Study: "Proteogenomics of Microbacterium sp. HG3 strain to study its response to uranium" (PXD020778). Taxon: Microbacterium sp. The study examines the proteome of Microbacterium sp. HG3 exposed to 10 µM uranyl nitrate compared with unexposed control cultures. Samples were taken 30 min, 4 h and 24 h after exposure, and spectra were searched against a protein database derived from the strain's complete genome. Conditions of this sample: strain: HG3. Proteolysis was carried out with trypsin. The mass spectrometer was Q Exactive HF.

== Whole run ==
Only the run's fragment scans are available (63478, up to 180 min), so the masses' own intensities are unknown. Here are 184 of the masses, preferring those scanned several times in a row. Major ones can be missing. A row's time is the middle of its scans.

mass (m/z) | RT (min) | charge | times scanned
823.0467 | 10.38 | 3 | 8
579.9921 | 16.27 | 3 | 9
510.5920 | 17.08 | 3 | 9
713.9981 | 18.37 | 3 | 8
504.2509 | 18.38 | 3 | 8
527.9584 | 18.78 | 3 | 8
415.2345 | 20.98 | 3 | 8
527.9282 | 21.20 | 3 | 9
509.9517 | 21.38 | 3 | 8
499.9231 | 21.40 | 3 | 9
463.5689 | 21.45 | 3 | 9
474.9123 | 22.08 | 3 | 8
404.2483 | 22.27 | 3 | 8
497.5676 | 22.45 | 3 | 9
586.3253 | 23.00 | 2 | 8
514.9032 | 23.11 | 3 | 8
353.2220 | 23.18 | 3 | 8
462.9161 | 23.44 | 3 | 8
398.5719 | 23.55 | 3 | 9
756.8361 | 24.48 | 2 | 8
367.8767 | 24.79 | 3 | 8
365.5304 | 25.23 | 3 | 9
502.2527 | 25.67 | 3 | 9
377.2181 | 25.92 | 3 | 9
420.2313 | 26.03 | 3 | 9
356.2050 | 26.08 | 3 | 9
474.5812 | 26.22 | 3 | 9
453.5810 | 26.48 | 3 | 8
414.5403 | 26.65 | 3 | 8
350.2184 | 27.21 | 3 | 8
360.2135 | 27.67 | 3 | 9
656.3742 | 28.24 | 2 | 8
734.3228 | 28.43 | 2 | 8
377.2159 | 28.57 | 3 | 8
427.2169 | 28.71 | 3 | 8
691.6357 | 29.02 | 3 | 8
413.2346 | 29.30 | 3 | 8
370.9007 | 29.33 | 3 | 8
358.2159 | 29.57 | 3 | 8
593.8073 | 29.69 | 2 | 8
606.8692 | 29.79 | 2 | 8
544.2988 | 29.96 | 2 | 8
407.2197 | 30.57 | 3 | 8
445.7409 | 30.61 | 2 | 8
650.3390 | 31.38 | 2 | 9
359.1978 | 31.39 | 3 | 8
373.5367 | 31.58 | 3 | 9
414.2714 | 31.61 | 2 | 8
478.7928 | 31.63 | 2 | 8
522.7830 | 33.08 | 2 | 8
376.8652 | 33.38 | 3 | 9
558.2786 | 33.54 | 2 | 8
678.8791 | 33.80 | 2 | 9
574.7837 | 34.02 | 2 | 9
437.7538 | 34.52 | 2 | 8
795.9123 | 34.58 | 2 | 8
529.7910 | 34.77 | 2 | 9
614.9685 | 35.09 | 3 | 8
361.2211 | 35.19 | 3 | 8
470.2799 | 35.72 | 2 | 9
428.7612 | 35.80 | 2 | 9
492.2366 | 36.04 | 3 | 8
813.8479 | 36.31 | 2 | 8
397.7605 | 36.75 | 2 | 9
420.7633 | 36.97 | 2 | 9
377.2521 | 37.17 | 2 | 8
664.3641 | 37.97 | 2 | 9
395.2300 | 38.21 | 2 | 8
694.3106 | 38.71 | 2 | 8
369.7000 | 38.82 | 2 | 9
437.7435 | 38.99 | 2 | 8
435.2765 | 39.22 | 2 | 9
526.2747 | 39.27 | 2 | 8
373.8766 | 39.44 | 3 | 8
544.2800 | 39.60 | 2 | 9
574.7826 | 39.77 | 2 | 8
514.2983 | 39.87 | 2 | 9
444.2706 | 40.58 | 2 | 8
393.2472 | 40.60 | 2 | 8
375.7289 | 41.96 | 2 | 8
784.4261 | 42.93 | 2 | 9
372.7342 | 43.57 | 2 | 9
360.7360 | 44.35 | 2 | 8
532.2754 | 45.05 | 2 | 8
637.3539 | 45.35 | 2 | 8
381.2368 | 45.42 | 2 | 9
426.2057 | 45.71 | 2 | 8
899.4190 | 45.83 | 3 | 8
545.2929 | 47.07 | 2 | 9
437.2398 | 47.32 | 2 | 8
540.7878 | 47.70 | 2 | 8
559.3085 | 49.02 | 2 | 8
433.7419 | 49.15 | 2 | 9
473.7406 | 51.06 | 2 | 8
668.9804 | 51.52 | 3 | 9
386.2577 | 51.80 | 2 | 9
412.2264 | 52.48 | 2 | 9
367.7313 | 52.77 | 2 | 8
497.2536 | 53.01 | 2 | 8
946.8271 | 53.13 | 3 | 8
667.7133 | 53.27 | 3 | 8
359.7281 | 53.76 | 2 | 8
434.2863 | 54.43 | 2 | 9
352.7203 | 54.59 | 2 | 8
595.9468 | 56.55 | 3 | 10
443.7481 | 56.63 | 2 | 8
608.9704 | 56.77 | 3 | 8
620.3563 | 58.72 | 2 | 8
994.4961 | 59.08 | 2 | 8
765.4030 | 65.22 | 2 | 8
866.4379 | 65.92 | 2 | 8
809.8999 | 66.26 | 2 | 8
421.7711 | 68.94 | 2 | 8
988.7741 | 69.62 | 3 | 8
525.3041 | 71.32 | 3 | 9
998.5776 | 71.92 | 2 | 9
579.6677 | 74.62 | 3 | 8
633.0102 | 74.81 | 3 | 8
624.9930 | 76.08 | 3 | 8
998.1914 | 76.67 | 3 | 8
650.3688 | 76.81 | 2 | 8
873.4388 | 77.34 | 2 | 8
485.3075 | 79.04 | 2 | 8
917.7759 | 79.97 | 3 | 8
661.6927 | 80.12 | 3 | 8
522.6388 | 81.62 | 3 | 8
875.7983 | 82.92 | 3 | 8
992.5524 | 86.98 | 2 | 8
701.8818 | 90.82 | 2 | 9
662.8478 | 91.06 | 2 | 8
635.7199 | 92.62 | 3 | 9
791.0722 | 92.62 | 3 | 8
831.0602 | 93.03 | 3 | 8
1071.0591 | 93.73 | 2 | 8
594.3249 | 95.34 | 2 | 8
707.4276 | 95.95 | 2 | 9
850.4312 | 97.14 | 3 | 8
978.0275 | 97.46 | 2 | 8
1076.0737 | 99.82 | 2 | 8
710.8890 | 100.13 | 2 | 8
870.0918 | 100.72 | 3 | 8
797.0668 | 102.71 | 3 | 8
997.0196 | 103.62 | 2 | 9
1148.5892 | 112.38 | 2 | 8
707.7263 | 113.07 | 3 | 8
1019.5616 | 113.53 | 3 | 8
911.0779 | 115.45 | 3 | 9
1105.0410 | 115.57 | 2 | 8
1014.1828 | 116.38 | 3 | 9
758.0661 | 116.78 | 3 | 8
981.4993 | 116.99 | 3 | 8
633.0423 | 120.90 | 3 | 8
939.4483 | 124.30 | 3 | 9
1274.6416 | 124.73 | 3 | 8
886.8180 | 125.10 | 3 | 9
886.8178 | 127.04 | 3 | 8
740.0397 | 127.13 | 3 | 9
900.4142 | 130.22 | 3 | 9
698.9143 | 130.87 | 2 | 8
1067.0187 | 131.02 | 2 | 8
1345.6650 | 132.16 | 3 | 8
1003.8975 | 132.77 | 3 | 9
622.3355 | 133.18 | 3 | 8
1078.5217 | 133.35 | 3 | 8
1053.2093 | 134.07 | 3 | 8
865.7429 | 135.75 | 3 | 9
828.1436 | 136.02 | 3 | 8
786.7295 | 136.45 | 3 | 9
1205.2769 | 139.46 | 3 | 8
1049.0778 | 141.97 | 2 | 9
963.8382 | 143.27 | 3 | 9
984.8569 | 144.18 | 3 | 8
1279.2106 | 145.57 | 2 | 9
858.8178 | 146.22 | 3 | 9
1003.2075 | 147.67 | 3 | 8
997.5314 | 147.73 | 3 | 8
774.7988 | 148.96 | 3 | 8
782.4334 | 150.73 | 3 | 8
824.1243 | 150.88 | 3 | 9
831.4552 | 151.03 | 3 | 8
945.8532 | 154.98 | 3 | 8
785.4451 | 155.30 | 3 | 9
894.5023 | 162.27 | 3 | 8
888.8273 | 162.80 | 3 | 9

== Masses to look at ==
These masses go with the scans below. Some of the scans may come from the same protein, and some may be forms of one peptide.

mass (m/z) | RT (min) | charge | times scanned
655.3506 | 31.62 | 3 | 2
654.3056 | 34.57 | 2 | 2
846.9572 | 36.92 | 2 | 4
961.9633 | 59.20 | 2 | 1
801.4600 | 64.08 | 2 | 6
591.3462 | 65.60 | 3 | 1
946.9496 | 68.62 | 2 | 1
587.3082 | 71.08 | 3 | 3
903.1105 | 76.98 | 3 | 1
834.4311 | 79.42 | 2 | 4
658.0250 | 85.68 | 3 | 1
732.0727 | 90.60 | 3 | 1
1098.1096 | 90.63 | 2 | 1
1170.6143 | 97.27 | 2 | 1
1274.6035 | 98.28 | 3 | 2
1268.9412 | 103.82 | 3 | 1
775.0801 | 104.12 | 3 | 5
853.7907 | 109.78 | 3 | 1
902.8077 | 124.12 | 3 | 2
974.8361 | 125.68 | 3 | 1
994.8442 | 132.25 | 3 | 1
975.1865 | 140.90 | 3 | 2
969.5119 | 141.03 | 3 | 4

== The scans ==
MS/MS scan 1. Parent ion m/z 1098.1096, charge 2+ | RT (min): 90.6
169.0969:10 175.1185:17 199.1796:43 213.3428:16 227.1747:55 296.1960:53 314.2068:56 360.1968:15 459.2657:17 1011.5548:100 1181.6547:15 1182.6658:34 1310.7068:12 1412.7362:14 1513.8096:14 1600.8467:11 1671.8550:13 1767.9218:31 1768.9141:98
Peptide matches:
#1 LISLPASTTEGLPENLVVANR as its M+1 isotope [fairly high, 90%]
Explained peaks: 175.1185 [y1] | 360.1968 [y3] | 459.2657 [y4] | 1011.5548 [y9] | 1181.6547 [y11] | 1310.7068 [y12] | 1767.9218 [y17] | 227.1747 [b2] | 314.2068 [b3] | 296.1960 [b3-H2O] | 199.1796 [a2] | 169.0969 [internal-PA] | 1182.6658 [y11 M+1] | 1768.9141 [y17 M+1]

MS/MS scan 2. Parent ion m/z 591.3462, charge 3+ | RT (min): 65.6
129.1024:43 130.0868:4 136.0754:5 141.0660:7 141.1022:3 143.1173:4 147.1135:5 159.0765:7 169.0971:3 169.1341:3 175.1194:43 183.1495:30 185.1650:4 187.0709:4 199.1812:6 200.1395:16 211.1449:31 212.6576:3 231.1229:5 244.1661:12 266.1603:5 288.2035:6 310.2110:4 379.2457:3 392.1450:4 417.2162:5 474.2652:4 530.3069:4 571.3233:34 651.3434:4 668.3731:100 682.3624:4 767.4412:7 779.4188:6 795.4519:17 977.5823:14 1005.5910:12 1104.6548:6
Peptide matches:
#1 KHPATFLPLVPPIADR [high, 99%]
Explained peaks: 175.1194 [y1] | 474.2652 [y4] | 571.3233 [y5] | 668.3731 [y6] | 767.4412 [y7] | 977.5823 [y9] | 266.1603 [b2] | 682.3624 [b6] | 795.4519 [b7] | 1005.5910 [b9] | 1104.6548 [b10] | 651.3434 [y6-NH3] | 141.1022 [internal-PA-CO] | 159.0765 [internal-AD-CO] | 169.0971 [internal-PA] | 183.1495 [internal-LP-CO] | 187.0709 [internal-AD] | 211.1449 [internal-LP] | 310.2110 [internal-PLV] | 417.2162 [internal-PATF]

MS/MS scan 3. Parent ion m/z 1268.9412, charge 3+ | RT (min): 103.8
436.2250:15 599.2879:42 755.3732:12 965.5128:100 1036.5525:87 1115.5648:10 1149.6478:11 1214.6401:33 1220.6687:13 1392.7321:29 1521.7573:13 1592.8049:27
Peptide matches:
#1 LTLVHVSSDYVFDGTNDDAYAEGDAIAPLGVYGMTK [fairly high, 90%]
Explained peaks: 436.2250 [y4] | 599.2879 [y5] | 755.3732 [y7] | 965.5128 [y9] | 1036.5525 [y10] | 1149.6478 [y11] | 1220.6687 [y12] | 1392.7321 [y14] | 1521.7573 [y15] | 1592.8049 [y16] | 1115.5648 [b10] | 1214.6401 [b11]

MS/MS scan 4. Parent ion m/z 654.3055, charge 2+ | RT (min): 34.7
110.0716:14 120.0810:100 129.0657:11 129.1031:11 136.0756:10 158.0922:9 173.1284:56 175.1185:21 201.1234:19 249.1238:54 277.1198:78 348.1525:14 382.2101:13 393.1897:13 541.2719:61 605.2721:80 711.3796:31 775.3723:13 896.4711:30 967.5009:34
Peptide matches:
#1 FEAGQGIPDAM[Oxidation]R [high, 99%]
Explained peaks: 175.1185 [y1] | 393.1897 [y3] | 605.2721 [y5] | 775.3723 [y7] | 277.1198 [b2] | 348.1525 [b3] | 158.0922 [y1-NH3] | 541.2719 [y5-CH4SO] | 711.3796 [y7-CH4SO] | 249.1238 [a2] | 129.0657 [internal-AG] | 120.0810 [F immonium]

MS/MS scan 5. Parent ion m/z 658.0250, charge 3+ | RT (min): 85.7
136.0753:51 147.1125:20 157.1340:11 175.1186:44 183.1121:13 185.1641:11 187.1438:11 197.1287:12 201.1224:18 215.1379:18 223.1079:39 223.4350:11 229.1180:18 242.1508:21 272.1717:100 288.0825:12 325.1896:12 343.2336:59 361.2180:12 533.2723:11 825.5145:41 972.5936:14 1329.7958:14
Peptide matches:
#1 IDGDIEVTLLEIKGDSVR [fairly high, 90%]
Explained peaks: 175.1186 [y1] | 361.2180 [y3] | 533.2723 [y5] | 229.1180 [b2] | 201.1224 [a2] | 288.0825 [internal-DGD]

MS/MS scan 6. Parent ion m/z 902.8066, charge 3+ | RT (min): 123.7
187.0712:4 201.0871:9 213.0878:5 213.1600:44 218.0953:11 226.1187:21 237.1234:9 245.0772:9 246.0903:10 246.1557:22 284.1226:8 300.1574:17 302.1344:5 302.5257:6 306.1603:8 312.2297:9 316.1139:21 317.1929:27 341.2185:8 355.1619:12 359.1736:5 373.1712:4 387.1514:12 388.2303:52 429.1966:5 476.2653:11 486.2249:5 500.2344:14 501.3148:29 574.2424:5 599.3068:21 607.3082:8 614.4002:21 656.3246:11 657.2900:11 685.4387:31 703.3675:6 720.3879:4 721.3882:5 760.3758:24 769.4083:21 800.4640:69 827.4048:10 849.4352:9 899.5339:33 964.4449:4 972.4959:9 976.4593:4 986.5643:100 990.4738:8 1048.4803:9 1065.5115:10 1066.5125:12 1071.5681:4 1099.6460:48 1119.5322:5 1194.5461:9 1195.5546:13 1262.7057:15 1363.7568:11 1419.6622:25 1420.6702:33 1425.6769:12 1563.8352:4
Peptide matches: not identified
Some peaks fit a peptide that may have been co-isolated: LADEAVGLGGSTAAETYLSVDALLAAAR, 3+, precursor 902.47. Ions: 246.1557 [y2] | 300.1574 [b3] | 317.1929 [y3] | 388.2303 [y4] | 429.1966 [b4] | 500.2344 [b5] | 501.3148 [y5] | 599.3068 [b6] | 614.4002 [y6] | 656.3246 [b7] | 685.4387 [y7] | 769.4083 [b8] | 800.4640 [y8] | 899.5339 [y9] | 986.5643 [y10] | 1099.6460 [y11] | 1262.7057 [y12] | 1363.7568 [y13] | 1563.8352 [y15]

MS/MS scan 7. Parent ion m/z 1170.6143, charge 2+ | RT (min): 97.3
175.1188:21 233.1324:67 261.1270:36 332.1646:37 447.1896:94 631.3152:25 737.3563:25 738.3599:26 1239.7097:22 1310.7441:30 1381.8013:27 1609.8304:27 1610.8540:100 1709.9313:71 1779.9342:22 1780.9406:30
Peptide matches:
#1 M[Oxidation]LADLAVNDAATFTTLVETAKK as its M+1 isotope [fairly high, 90%]
Explained peaks: 1609.8304 [y15] | 1779.9342 [y17] | 261.1270 [b2] | 332.1646 [b3] | 447.1896 [b4] | 631.3152 [b6] | 233.1324 [a2] | 1780.9406 [y17 M+1]

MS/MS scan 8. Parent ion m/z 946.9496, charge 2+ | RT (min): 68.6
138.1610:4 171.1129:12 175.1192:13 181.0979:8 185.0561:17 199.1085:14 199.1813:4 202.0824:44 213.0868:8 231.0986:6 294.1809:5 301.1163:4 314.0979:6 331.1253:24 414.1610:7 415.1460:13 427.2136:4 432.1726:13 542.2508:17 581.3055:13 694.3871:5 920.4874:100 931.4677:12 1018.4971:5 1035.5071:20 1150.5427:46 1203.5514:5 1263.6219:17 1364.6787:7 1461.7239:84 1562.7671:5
Peptide matches:
#1 SNETPTIDDPELGTFTR [high, 99%]
Explained peaks: 175.1192 [y1] | 581.3055 [y5] | 694.3871 [y6] | 920.4874 [y8] | 1035.5071 [y9] | 1150.5427 [y10] | 1263.6219 [y11] | 1364.6787 [y12] | 1461.7239 [y13] | 1562.7671 [y14] | 202.0824 [b2] | 331.1253 [b3] | 432.1726 [b4] | 185.0561 [b2-NH3] | 314.0979 [b3-NH3] | 414.1610 [b4-H2O] | 415.1460 [b4-NH3] | 171.1129 [internal-LG] | 181.0979 [internal-TP-H2O] | 199.1085 [internal-TP] | 213.0868 [internal-DP] | 231.0986 [internal-ET]

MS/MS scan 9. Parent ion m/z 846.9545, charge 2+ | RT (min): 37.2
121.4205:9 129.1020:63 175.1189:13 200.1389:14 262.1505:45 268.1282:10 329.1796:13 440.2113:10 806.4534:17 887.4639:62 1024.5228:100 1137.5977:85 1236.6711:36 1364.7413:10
Peptide matches:
#1 AKEQVIHSLVYSYR [high, 99%]
Explained peaks: 175.1189 [y1] | 887.4639 [y7] | 1024.5228 [y8] | 1137.5977 [y9] | 1236.6711 [y10] | 1364.7413 [y11] | 200.1389 [b2] | 329.1796 [b3] | 806.4534 [b7] | 440.2113 [b4-NH3]

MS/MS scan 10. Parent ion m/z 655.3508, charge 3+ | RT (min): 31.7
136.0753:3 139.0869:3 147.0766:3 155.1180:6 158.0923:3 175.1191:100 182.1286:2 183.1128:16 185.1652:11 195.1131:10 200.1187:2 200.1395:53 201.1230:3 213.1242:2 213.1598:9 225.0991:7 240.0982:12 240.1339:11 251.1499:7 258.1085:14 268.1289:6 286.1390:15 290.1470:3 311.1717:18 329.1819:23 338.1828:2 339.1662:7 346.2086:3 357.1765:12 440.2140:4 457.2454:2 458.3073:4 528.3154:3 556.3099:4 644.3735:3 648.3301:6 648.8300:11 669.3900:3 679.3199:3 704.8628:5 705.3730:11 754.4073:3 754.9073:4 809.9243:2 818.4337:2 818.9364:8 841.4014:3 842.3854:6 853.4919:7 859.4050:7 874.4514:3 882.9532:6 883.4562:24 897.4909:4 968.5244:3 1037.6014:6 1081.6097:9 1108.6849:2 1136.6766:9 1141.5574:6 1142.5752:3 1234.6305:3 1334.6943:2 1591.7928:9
Relative to scan 9, the neutral mass is about 271.14 Da heavier. Recurring here: that scan's b2, b3 and y1.
Peptide matches:
#1 AKEQVIHSLVYSYRDR [high, 99%]
Explained peaks: 175.1191 [y1] | 290.1470 [y2] | 859.4050 [y6] | 648.3301 [y10++] | 704.8628 [y11++] | 754.4073 [y12++] | 818.4337 [y13++] | 882.9532 [y14++] | 200.1395 [b2] | 329.1819 [b3] | 457.2454 [b4] | 556.3099 [b5] | 669.3900 [b6] | 158.0923 [y1-NH3] | 679.3199 [y5-NH3] | 841.4014 [y6-H2O] | 842.3854 [y6-NH3] | 1141.5574 [y9-NH3] | 809.9243 [y13-NH3++] | 874.4514 [y14-NH3++] | 182.1286 [b2-H2O] | 183.1128 [b2-NH3] | 311.1717 [b3-H2O] | 440.2140 [b4-NH3] | 528.3154 [a5] | 201.1230 [internal-SL] | 225.0991 [internal-HS] | 240.0982 [internal-EQ-H2O] | 251.1499 [internal-IH] | 258.1085 [internal-EQ] | 338.1828 [internal-IHS] | 339.1662 [internal-EQV-H2O] | 357.1765 [internal-EQV] | 136.0753 [Y immonium] | 754.9073 [y12++ M+1]
Further peaks fit a co-eluting peptide: VLIANRGEIAVR, 2+, precursor 655.90. Ions: 213.1598 [b2] | 458.3073 [y4] | 644.3735 [y6] | 853.4919 [b8] | 1136.6766 [b11]

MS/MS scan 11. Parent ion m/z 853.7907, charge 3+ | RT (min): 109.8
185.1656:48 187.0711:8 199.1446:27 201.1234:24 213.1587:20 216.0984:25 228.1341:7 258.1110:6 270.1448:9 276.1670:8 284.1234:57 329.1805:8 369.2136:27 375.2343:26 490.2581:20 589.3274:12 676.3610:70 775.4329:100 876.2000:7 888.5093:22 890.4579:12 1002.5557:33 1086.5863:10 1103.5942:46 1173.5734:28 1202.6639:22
Peptide matches:
#1 VVSTVQEFPADLAVTNLVSVDVTR [high, 99%]
Explained peaks: 276.1670 [y2] | 375.2343 [y3] | 490.2581 [y4] | 589.3274 [y5] | 676.3610 [y6] | 775.4329 [y7] | 888.5093 [y8] | 1002.5557 [y9] | 1103.5942 [y10] | 1202.6639 [y11] | 199.1446 [b2] | 890.4579 [b8] | 1173.5734 [b11] | 1086.5863 [y10-NH3] | 369.2136 [b4-H2O] | 185.1656 [internal-LV-CO] | 187.0711 [internal-AD] | 201.1234 [internal-TV] | 213.1587 [internal-LV] | 216.0984 [internal-TN] | 228.1341 [internal-VQ] | 284.1234 [internal-PAD] | 329.1805 [internal-TVQ]

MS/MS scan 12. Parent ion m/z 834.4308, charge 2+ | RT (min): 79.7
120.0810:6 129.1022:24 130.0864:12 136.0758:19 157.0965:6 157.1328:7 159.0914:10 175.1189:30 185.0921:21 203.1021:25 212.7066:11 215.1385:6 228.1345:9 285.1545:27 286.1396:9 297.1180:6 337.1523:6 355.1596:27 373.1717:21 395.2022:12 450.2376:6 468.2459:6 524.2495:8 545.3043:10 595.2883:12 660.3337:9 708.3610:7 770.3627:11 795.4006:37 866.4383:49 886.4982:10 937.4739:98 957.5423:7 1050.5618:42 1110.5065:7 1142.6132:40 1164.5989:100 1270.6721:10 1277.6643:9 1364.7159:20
Peptide matches:
#1 TTTSINLAASLAEYGR [high, 99%]
Explained peaks: 175.1189 [y1] | 395.2022 [y3] | 524.2495 [y4] | 595.2883 [y5] | 708.3610 [y6] | 795.4006 [y7] | 866.4383 [y8] | 937.4739 [y9] | 1050.5618 [y10] | 1164.5989 [y11] | 1277.6643 [y12] | 1364.7159 [y13] | 203.1021 [b2] | 185.0921 [b2-H2O] | 286.1396 [b3-H2O] | 373.1717 [b4-H2O] | 228.1345 [internal-IN] | 136.0758 [Y immonium]

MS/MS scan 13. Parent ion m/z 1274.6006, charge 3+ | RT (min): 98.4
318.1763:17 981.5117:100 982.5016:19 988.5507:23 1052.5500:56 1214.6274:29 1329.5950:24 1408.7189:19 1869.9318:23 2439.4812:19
Peptide matches:
#1 LTLVHVSSDYVFDGTNDDAYAEGDAIAPLGVYGM[Oxidation]TK as its M+1 isotope [low, 40%]
#2 LTLVHVSSDYVFDGTN[Deamidated]DDAYAEGDAIAPLGVYGM[Oxidation]TK [very low, 15%]
Explained peaks, assuming the first: 981.5117 [y9] | 1052.5500 [y10] | 1408.7189 [y14] | 1214.6274 [b11] | 988.5507 [y10-CH4SO]

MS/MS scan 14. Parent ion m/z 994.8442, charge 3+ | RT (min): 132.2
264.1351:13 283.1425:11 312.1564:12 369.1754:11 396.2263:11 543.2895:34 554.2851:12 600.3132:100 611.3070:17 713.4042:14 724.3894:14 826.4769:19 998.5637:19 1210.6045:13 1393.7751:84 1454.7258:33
Peptide matches:
#1 DYSSEVAIGPVDLEIPAGGITALIGPNGAGK as its M+1 isotope [low, 60%]
Explained peaks: 543.2895 [y6] | 600.3132 [y7] | 713.4042 [y8] | 826.4769 [y9] | 998.5637 [y11] | 1393.7751 [y16] | 283.1425 [internal-PAGG] | 312.1564 [internal-PVD] | 369.1754 [internal-GPVD] | 396.2263 [internal-PAGGI] | 554.2851 [internal-PVDLE]

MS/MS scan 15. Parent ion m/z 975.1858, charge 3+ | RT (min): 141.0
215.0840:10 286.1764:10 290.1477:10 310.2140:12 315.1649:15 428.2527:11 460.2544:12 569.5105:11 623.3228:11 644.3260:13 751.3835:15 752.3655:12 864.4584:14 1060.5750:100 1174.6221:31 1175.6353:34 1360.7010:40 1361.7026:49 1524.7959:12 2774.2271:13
Peptide matches:
#1 AITAATDVPVLVM[Oxidation]TYWNPVLQYGIDR as its M+1 isotope [fairly high, 90%]
Explained peaks: 290.1477 [y2] | 460.2544 [y4] | 623.3228 [y5] | 751.3835 [y6] | 864.4584 [y7] | 1060.5750 [y9] | 1174.6221 [y10] | 1360.7010 [y11] | 286.1764 [b3] | 428.2527 [b5] | 644.3260 [b7] | 310.2140 [internal-PVL] | 1175.6353 [y10 M+1] | 1361.7026 [y11 M+1]

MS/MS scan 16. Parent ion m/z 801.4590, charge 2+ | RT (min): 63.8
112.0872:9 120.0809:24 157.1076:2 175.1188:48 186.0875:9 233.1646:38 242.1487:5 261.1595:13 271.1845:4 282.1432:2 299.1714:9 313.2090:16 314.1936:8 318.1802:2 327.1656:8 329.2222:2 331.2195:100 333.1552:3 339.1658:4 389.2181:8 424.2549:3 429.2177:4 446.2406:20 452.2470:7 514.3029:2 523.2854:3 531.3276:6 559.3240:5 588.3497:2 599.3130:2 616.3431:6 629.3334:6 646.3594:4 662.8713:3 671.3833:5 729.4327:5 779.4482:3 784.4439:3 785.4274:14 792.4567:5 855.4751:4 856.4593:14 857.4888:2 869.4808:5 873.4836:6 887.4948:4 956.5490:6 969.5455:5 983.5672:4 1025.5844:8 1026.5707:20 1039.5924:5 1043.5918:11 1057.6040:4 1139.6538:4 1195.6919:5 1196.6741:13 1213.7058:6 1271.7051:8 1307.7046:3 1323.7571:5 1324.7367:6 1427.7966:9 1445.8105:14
Peptide matches:
#1 FIQGLGLAGVTVDRR [high, 99%]
Explained peaks: 175.1188 [y1] | 331.2195 [y2] | 646.3594 [y5] | 873.4836 [y8] | 1043.5918 [y10] | 1213.7058 [y12] | 671.3833 [y13++] | 261.1595 [b2] | 389.2181 [b3] | 446.2406 [b4] | 559.3240 [b5] | 616.3431 [b6] | 729.4327 [b7] | 857.4888 [b9] | 956.5490 [b10] | 1057.6040 [b11] | 1271.7051 [b13] | 1427.7966 [b14] | 157.1076 [y1-H2O] | 313.2090 [y2-H2O] | 314.1936 [y2-NH3] | 629.3334 [y5-NH3] | 784.4439 [y7-H2O] | 785.4274 [y7-NH3] | 855.4751 [y8-H2O] | 856.4593 [y8-NH3] | 969.5455 [y9-NH3] | 1025.5844 [y10-H2O] | 1026.5707 [y10-NH3] | 1195.6919 [y12-H2O] | 1196.6741 [y12-NH3] | 1323.7571 [y13-H2O] | 1324.7367 [y13-NH3] | 662.8713 [y13-NH3++] | 429.2177 [b4-NH3] | 599.3130 [b6-NH3] | 1039.5924 [b11-H2O] | 1139.6538 [b12-NH3] | 233.1646 [a2] | 531.3276 [a5] | 588.3497 [a6] | 792.4567 [precursor-H2O++] | 186.0875 [internal-QG] | 242.1487 [internal-IQ] | 299.1714 [internal-IQG] | 112.0872 [R-NH3 immonium] | 120.0809 [F immonium]

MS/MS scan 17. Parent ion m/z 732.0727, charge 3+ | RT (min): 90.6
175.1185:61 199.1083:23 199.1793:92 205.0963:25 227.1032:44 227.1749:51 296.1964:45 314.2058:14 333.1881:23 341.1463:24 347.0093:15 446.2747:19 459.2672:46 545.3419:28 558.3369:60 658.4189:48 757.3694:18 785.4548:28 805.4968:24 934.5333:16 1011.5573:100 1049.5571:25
Peptide matches:
#1 LISLPASTTEGLPENLVVANR [fairly high, 90%]
Explained peaks: 175.1185 [y1] | 459.2672 [y4] | 558.3369 [y5] | 785.4548 [y7] | 1011.5573 [y9] | 227.1749 [b2] | 314.2058 [b3] | 296.1964 [b3-H2O] | 199.1793 [a2] | 199.1083 [internal-PE-CO] | 227.1032 [internal-PE] | 341.1463 [internal-PEN]

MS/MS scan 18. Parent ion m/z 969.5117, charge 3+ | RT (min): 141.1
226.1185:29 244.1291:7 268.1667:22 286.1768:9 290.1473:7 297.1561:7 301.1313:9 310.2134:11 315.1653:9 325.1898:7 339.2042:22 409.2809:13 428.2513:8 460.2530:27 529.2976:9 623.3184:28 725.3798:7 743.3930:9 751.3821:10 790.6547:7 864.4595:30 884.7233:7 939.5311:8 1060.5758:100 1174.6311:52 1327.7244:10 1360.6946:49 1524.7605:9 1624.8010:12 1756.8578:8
Peptide matches:
#1 AITAATDVPVLVMTYWNPVLQYGIDR [high, 99%]
Explained peaks: 290.1473 [y2] | 460.2530 [y4] | 623.3184 [y5] | 751.3821 [y6] | 864.4595 [y7] | 1060.5758 [y9] | 1174.6311 [y10] | 1360.6946 [y11] | 1624.8010 [y13] | 286.1768 [b3] | 428.2513 [b5] | 529.2976 [b6] | 743.3930 [b8] | 939.5311 [b10] | 268.1667 [b3-H2O] | 339.2042 [b4-H2O] | 725.3798 [b8-H2O] | 226.1185 [internal-TAA-H2O] | 244.1291 [internal-TAA] | 301.1313 [internal-WN] | 310.2134 [internal-PVL] | 409.2809 [internal-VPVL]

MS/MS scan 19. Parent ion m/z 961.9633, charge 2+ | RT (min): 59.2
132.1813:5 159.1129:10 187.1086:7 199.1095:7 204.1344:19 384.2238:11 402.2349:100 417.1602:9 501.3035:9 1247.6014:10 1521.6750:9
Peptide matches:
#1 SVDDMKDDFIQQVPTGK [fairly high, 90%]
Explained peaks: 204.1344 [y2] | 402.2349 [y4] | 501.3035 [y5] | 187.1086 [b2] | 417.1602 [b4] | 1521.6750 [b13] | 384.2238 [y4-H2O] | 159.1129 [a2] | 199.1095 [internal-PT]

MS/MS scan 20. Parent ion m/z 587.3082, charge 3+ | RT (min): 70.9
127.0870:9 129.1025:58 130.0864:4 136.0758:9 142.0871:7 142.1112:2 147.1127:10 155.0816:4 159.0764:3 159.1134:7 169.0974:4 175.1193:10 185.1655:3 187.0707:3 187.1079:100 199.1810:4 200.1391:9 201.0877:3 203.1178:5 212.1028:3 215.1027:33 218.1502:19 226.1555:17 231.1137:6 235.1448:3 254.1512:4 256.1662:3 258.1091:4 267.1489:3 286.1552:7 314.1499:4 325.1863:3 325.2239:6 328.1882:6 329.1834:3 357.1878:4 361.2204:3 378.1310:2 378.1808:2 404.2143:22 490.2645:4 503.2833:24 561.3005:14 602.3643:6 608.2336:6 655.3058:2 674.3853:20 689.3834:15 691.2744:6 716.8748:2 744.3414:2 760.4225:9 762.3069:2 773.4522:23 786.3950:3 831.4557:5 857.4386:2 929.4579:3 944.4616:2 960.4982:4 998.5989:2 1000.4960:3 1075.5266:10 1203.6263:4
Peptide matches:
#1 DVLGTAKDEAASVVGEAK [high, 99%]
Explained peaks: 147.1127 [y1] | 218.1502 [y2] | 404.2143 [y4] | 503.2833 [y5] | 689.3834 [y7] | 760.4225 [y8] | 831.4557 [y9] | 960.4982 [y10] | 1075.5266 [y11] | 1203.6263 [y12] | 716.8748 [y15++] | 215.1027 [b2] | 328.1882 [b3] | 929.4579 [b9] | 1000.4960 [b10] | 129.1025 [y1-H2O] | 130.0864 [y1-NH3] | 200.1391 [y2-H2O] | 329.1834 [y3-H2O] | 187.1079 [a2] | 159.0764 [internal-GT] | 187.0707 [internal-GE] | 201.0877 [internal-EA] | 256.1662 [internal-VVG] | 258.1091 [internal-GEA]

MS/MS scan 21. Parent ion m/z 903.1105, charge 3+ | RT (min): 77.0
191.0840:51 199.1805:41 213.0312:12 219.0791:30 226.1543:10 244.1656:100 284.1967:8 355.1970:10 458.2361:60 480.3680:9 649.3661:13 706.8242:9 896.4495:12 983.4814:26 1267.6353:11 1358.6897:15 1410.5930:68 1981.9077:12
Peptide matches:
#1 SMSDEAYNRLQDAIISGELRPGER [low, 60%]
Explained peaks: 458.2361 [y4] | 649.3661 [y12++] | 219.0791 [b2] | 1410.5930 [b12] | 896.4495 [y8-NH3] | 983.4814 [y9-NH3] | 191.0840 [a2]

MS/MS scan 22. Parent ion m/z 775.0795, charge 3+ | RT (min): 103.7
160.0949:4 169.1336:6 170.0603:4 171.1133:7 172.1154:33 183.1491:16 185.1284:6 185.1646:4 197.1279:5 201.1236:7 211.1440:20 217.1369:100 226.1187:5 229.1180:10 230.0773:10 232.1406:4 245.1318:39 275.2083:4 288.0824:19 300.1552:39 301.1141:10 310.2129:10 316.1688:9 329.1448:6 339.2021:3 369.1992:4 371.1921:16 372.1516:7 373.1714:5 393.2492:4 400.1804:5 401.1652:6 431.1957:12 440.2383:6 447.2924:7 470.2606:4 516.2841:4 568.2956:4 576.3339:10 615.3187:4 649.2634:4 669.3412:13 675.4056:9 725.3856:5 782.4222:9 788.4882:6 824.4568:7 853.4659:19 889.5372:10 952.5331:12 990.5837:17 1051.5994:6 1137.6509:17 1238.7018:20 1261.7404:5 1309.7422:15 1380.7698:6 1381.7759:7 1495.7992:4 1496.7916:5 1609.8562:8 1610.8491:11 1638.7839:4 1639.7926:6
Peptide matches:
#1 MLADLAVNDAATFTTLVETAKK [high, 99%]
Explained peaks: 275.2083 [y2] | 447.2924 [y4] | 576.3339 [y5] | 675.4056 [y6] | 788.4882 [y7] | 889.5372 [y8] | 990.5837 [y9] | 1137.6509 [y10] | 1238.7018 [y11] | 1309.7422 [y12] | 1380.7698 [y13] | 1495.7992 [y14] | 1609.8562 [y15] | 245.1318 [b2] | 316.1688 [b3] | 431.1957 [b4] | 615.3187 [b6] | 217.1369 [a2] | 171.1133 [internal-AV] | 185.1284 [internal-LA] | 201.1236 [internal-DL-CO] | 229.1180 [internal-DL] | 230.0773 [internal-ND] | 300.1552 [internal-LAD] | 301.1141 [internal-NDA] | 329.1448 [internal-VND] | 371.1921 [internal-ADLA] | 372.1516 [internal-NDAA] | 400.1804 [internal-AVND] | 1381.7759 [y13 M+1] | 1496.7916 [y14 M+1] | 1610.8491 [y15 M+1]

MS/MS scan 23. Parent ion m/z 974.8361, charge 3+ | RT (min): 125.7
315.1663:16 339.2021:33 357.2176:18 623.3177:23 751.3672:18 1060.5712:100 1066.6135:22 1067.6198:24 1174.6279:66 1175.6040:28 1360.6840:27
Relative to scan 18, the neutral mass is about 15.97 Da heavier. Recurring here: scan 18's y5, y6, y9, y10 and y11.
Peptide matches:
#1 AITAATDVPVLVM[Oxidation]TYWNPVLQYGIDR [low, 60%]
Explained peaks: 623.3177 [y5] | 751.3672 [y6] | 1060.5712 [y9] | 1174.6279 [y10] | 1360.6840 [y11] | 357.2176 [b4] | 339.2021 [b4-H2O]

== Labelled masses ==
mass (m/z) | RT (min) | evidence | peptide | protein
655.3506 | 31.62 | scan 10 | AKEQVIHSLVYSYRDR | rplT
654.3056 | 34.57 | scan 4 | FEAGQGIPDAM[Oxidation]R | -
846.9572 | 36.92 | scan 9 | AKEQVIHSLVYSYR | rplT
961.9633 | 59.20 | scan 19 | SVDDMKDDFIQQVPTGK | Sugar ABC transporter substrate-binding protein (A0A4Y4B5H9)
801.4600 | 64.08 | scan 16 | FIQGLGLAGVTVDRR | rplT
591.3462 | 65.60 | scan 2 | KHPATFLPLVPPIADR | Long-chain-fatty-acid--CoA ligase (A0AAJ5V8V4)
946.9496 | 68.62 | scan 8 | SNETPTIDDPELGTFTR | -
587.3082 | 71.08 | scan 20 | DVLGTAKDEAASVVGEAK | -
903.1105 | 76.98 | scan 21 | SMSDEAYNRLQDAIISGELRPGER (uncertain) | -
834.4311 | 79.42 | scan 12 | TTTSINLAASLAEYGR | -
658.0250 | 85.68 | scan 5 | IDGDIEVTLLEIKGDSVR | -
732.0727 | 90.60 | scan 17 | LISLPASTTEGLPENLVVANR | -
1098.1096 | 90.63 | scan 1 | LISLPASTTEGLPENLVVANR as its M+1 isotope | -
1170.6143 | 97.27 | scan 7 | M[Oxidation]LADLAVNDAATFTTLVETAKK as its M+1 isotope | rplT
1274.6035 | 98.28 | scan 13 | LTLVHVSSDYVFDGTNDDAYAEGDAIAPLGVYGM[Oxidation]TK as its M+1 isotope (only a guess) | -
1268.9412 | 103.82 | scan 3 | LTLVHVSSDYVFDGTNDDAYAEGDAIAPLGVYGMTK | -
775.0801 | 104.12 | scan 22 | MLADLAVNDAATFTTLVETAKK | rplT
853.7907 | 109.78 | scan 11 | VVSTVQEFPADLAVTNLVSVDVTR | Long-chain-fatty-acid--CoA ligase (A0AAJ5V8V4)
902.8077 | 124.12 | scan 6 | unknown | -
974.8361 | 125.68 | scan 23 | AITAATDVPVLVM[Oxidation]TYWNPVLQYGIDR (uncertain) | -
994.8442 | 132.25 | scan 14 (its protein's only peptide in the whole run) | DYSSEVAIGPVDLEIPAGGITALIGPNGAGK as its M+1 isotope (uncertain) | ATP-binding cassette domain-containing protein (A0ACD4B8B4), if the peptide is right (rests on one peptide)
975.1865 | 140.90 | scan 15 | AITAATDVPVLVM[Oxidation]TYWNPVLQYGIDR as its M+1 isotope | -
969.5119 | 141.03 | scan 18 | AITAATDVPVLVMTYWNPVLQYGIDR | -

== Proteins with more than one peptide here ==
- Scans 2 and 11: 2 peptides of Long-chain-fatty-acid--CoA ligase (PWF71_08770, A0AAJ5V8V4, Microbacterium maritypicum). These scans cover residues 134-157 and 300-315 of its 566 residues.
- Scans 7, 9, 10, 16 and 22: 4 peptides of Large ribosomal subunit protein bL20 (rplT, A0A4Y4B6B8, Microbacterium maritypicum). These scans cover residues 35-50 and 79-115 of its 128 residues.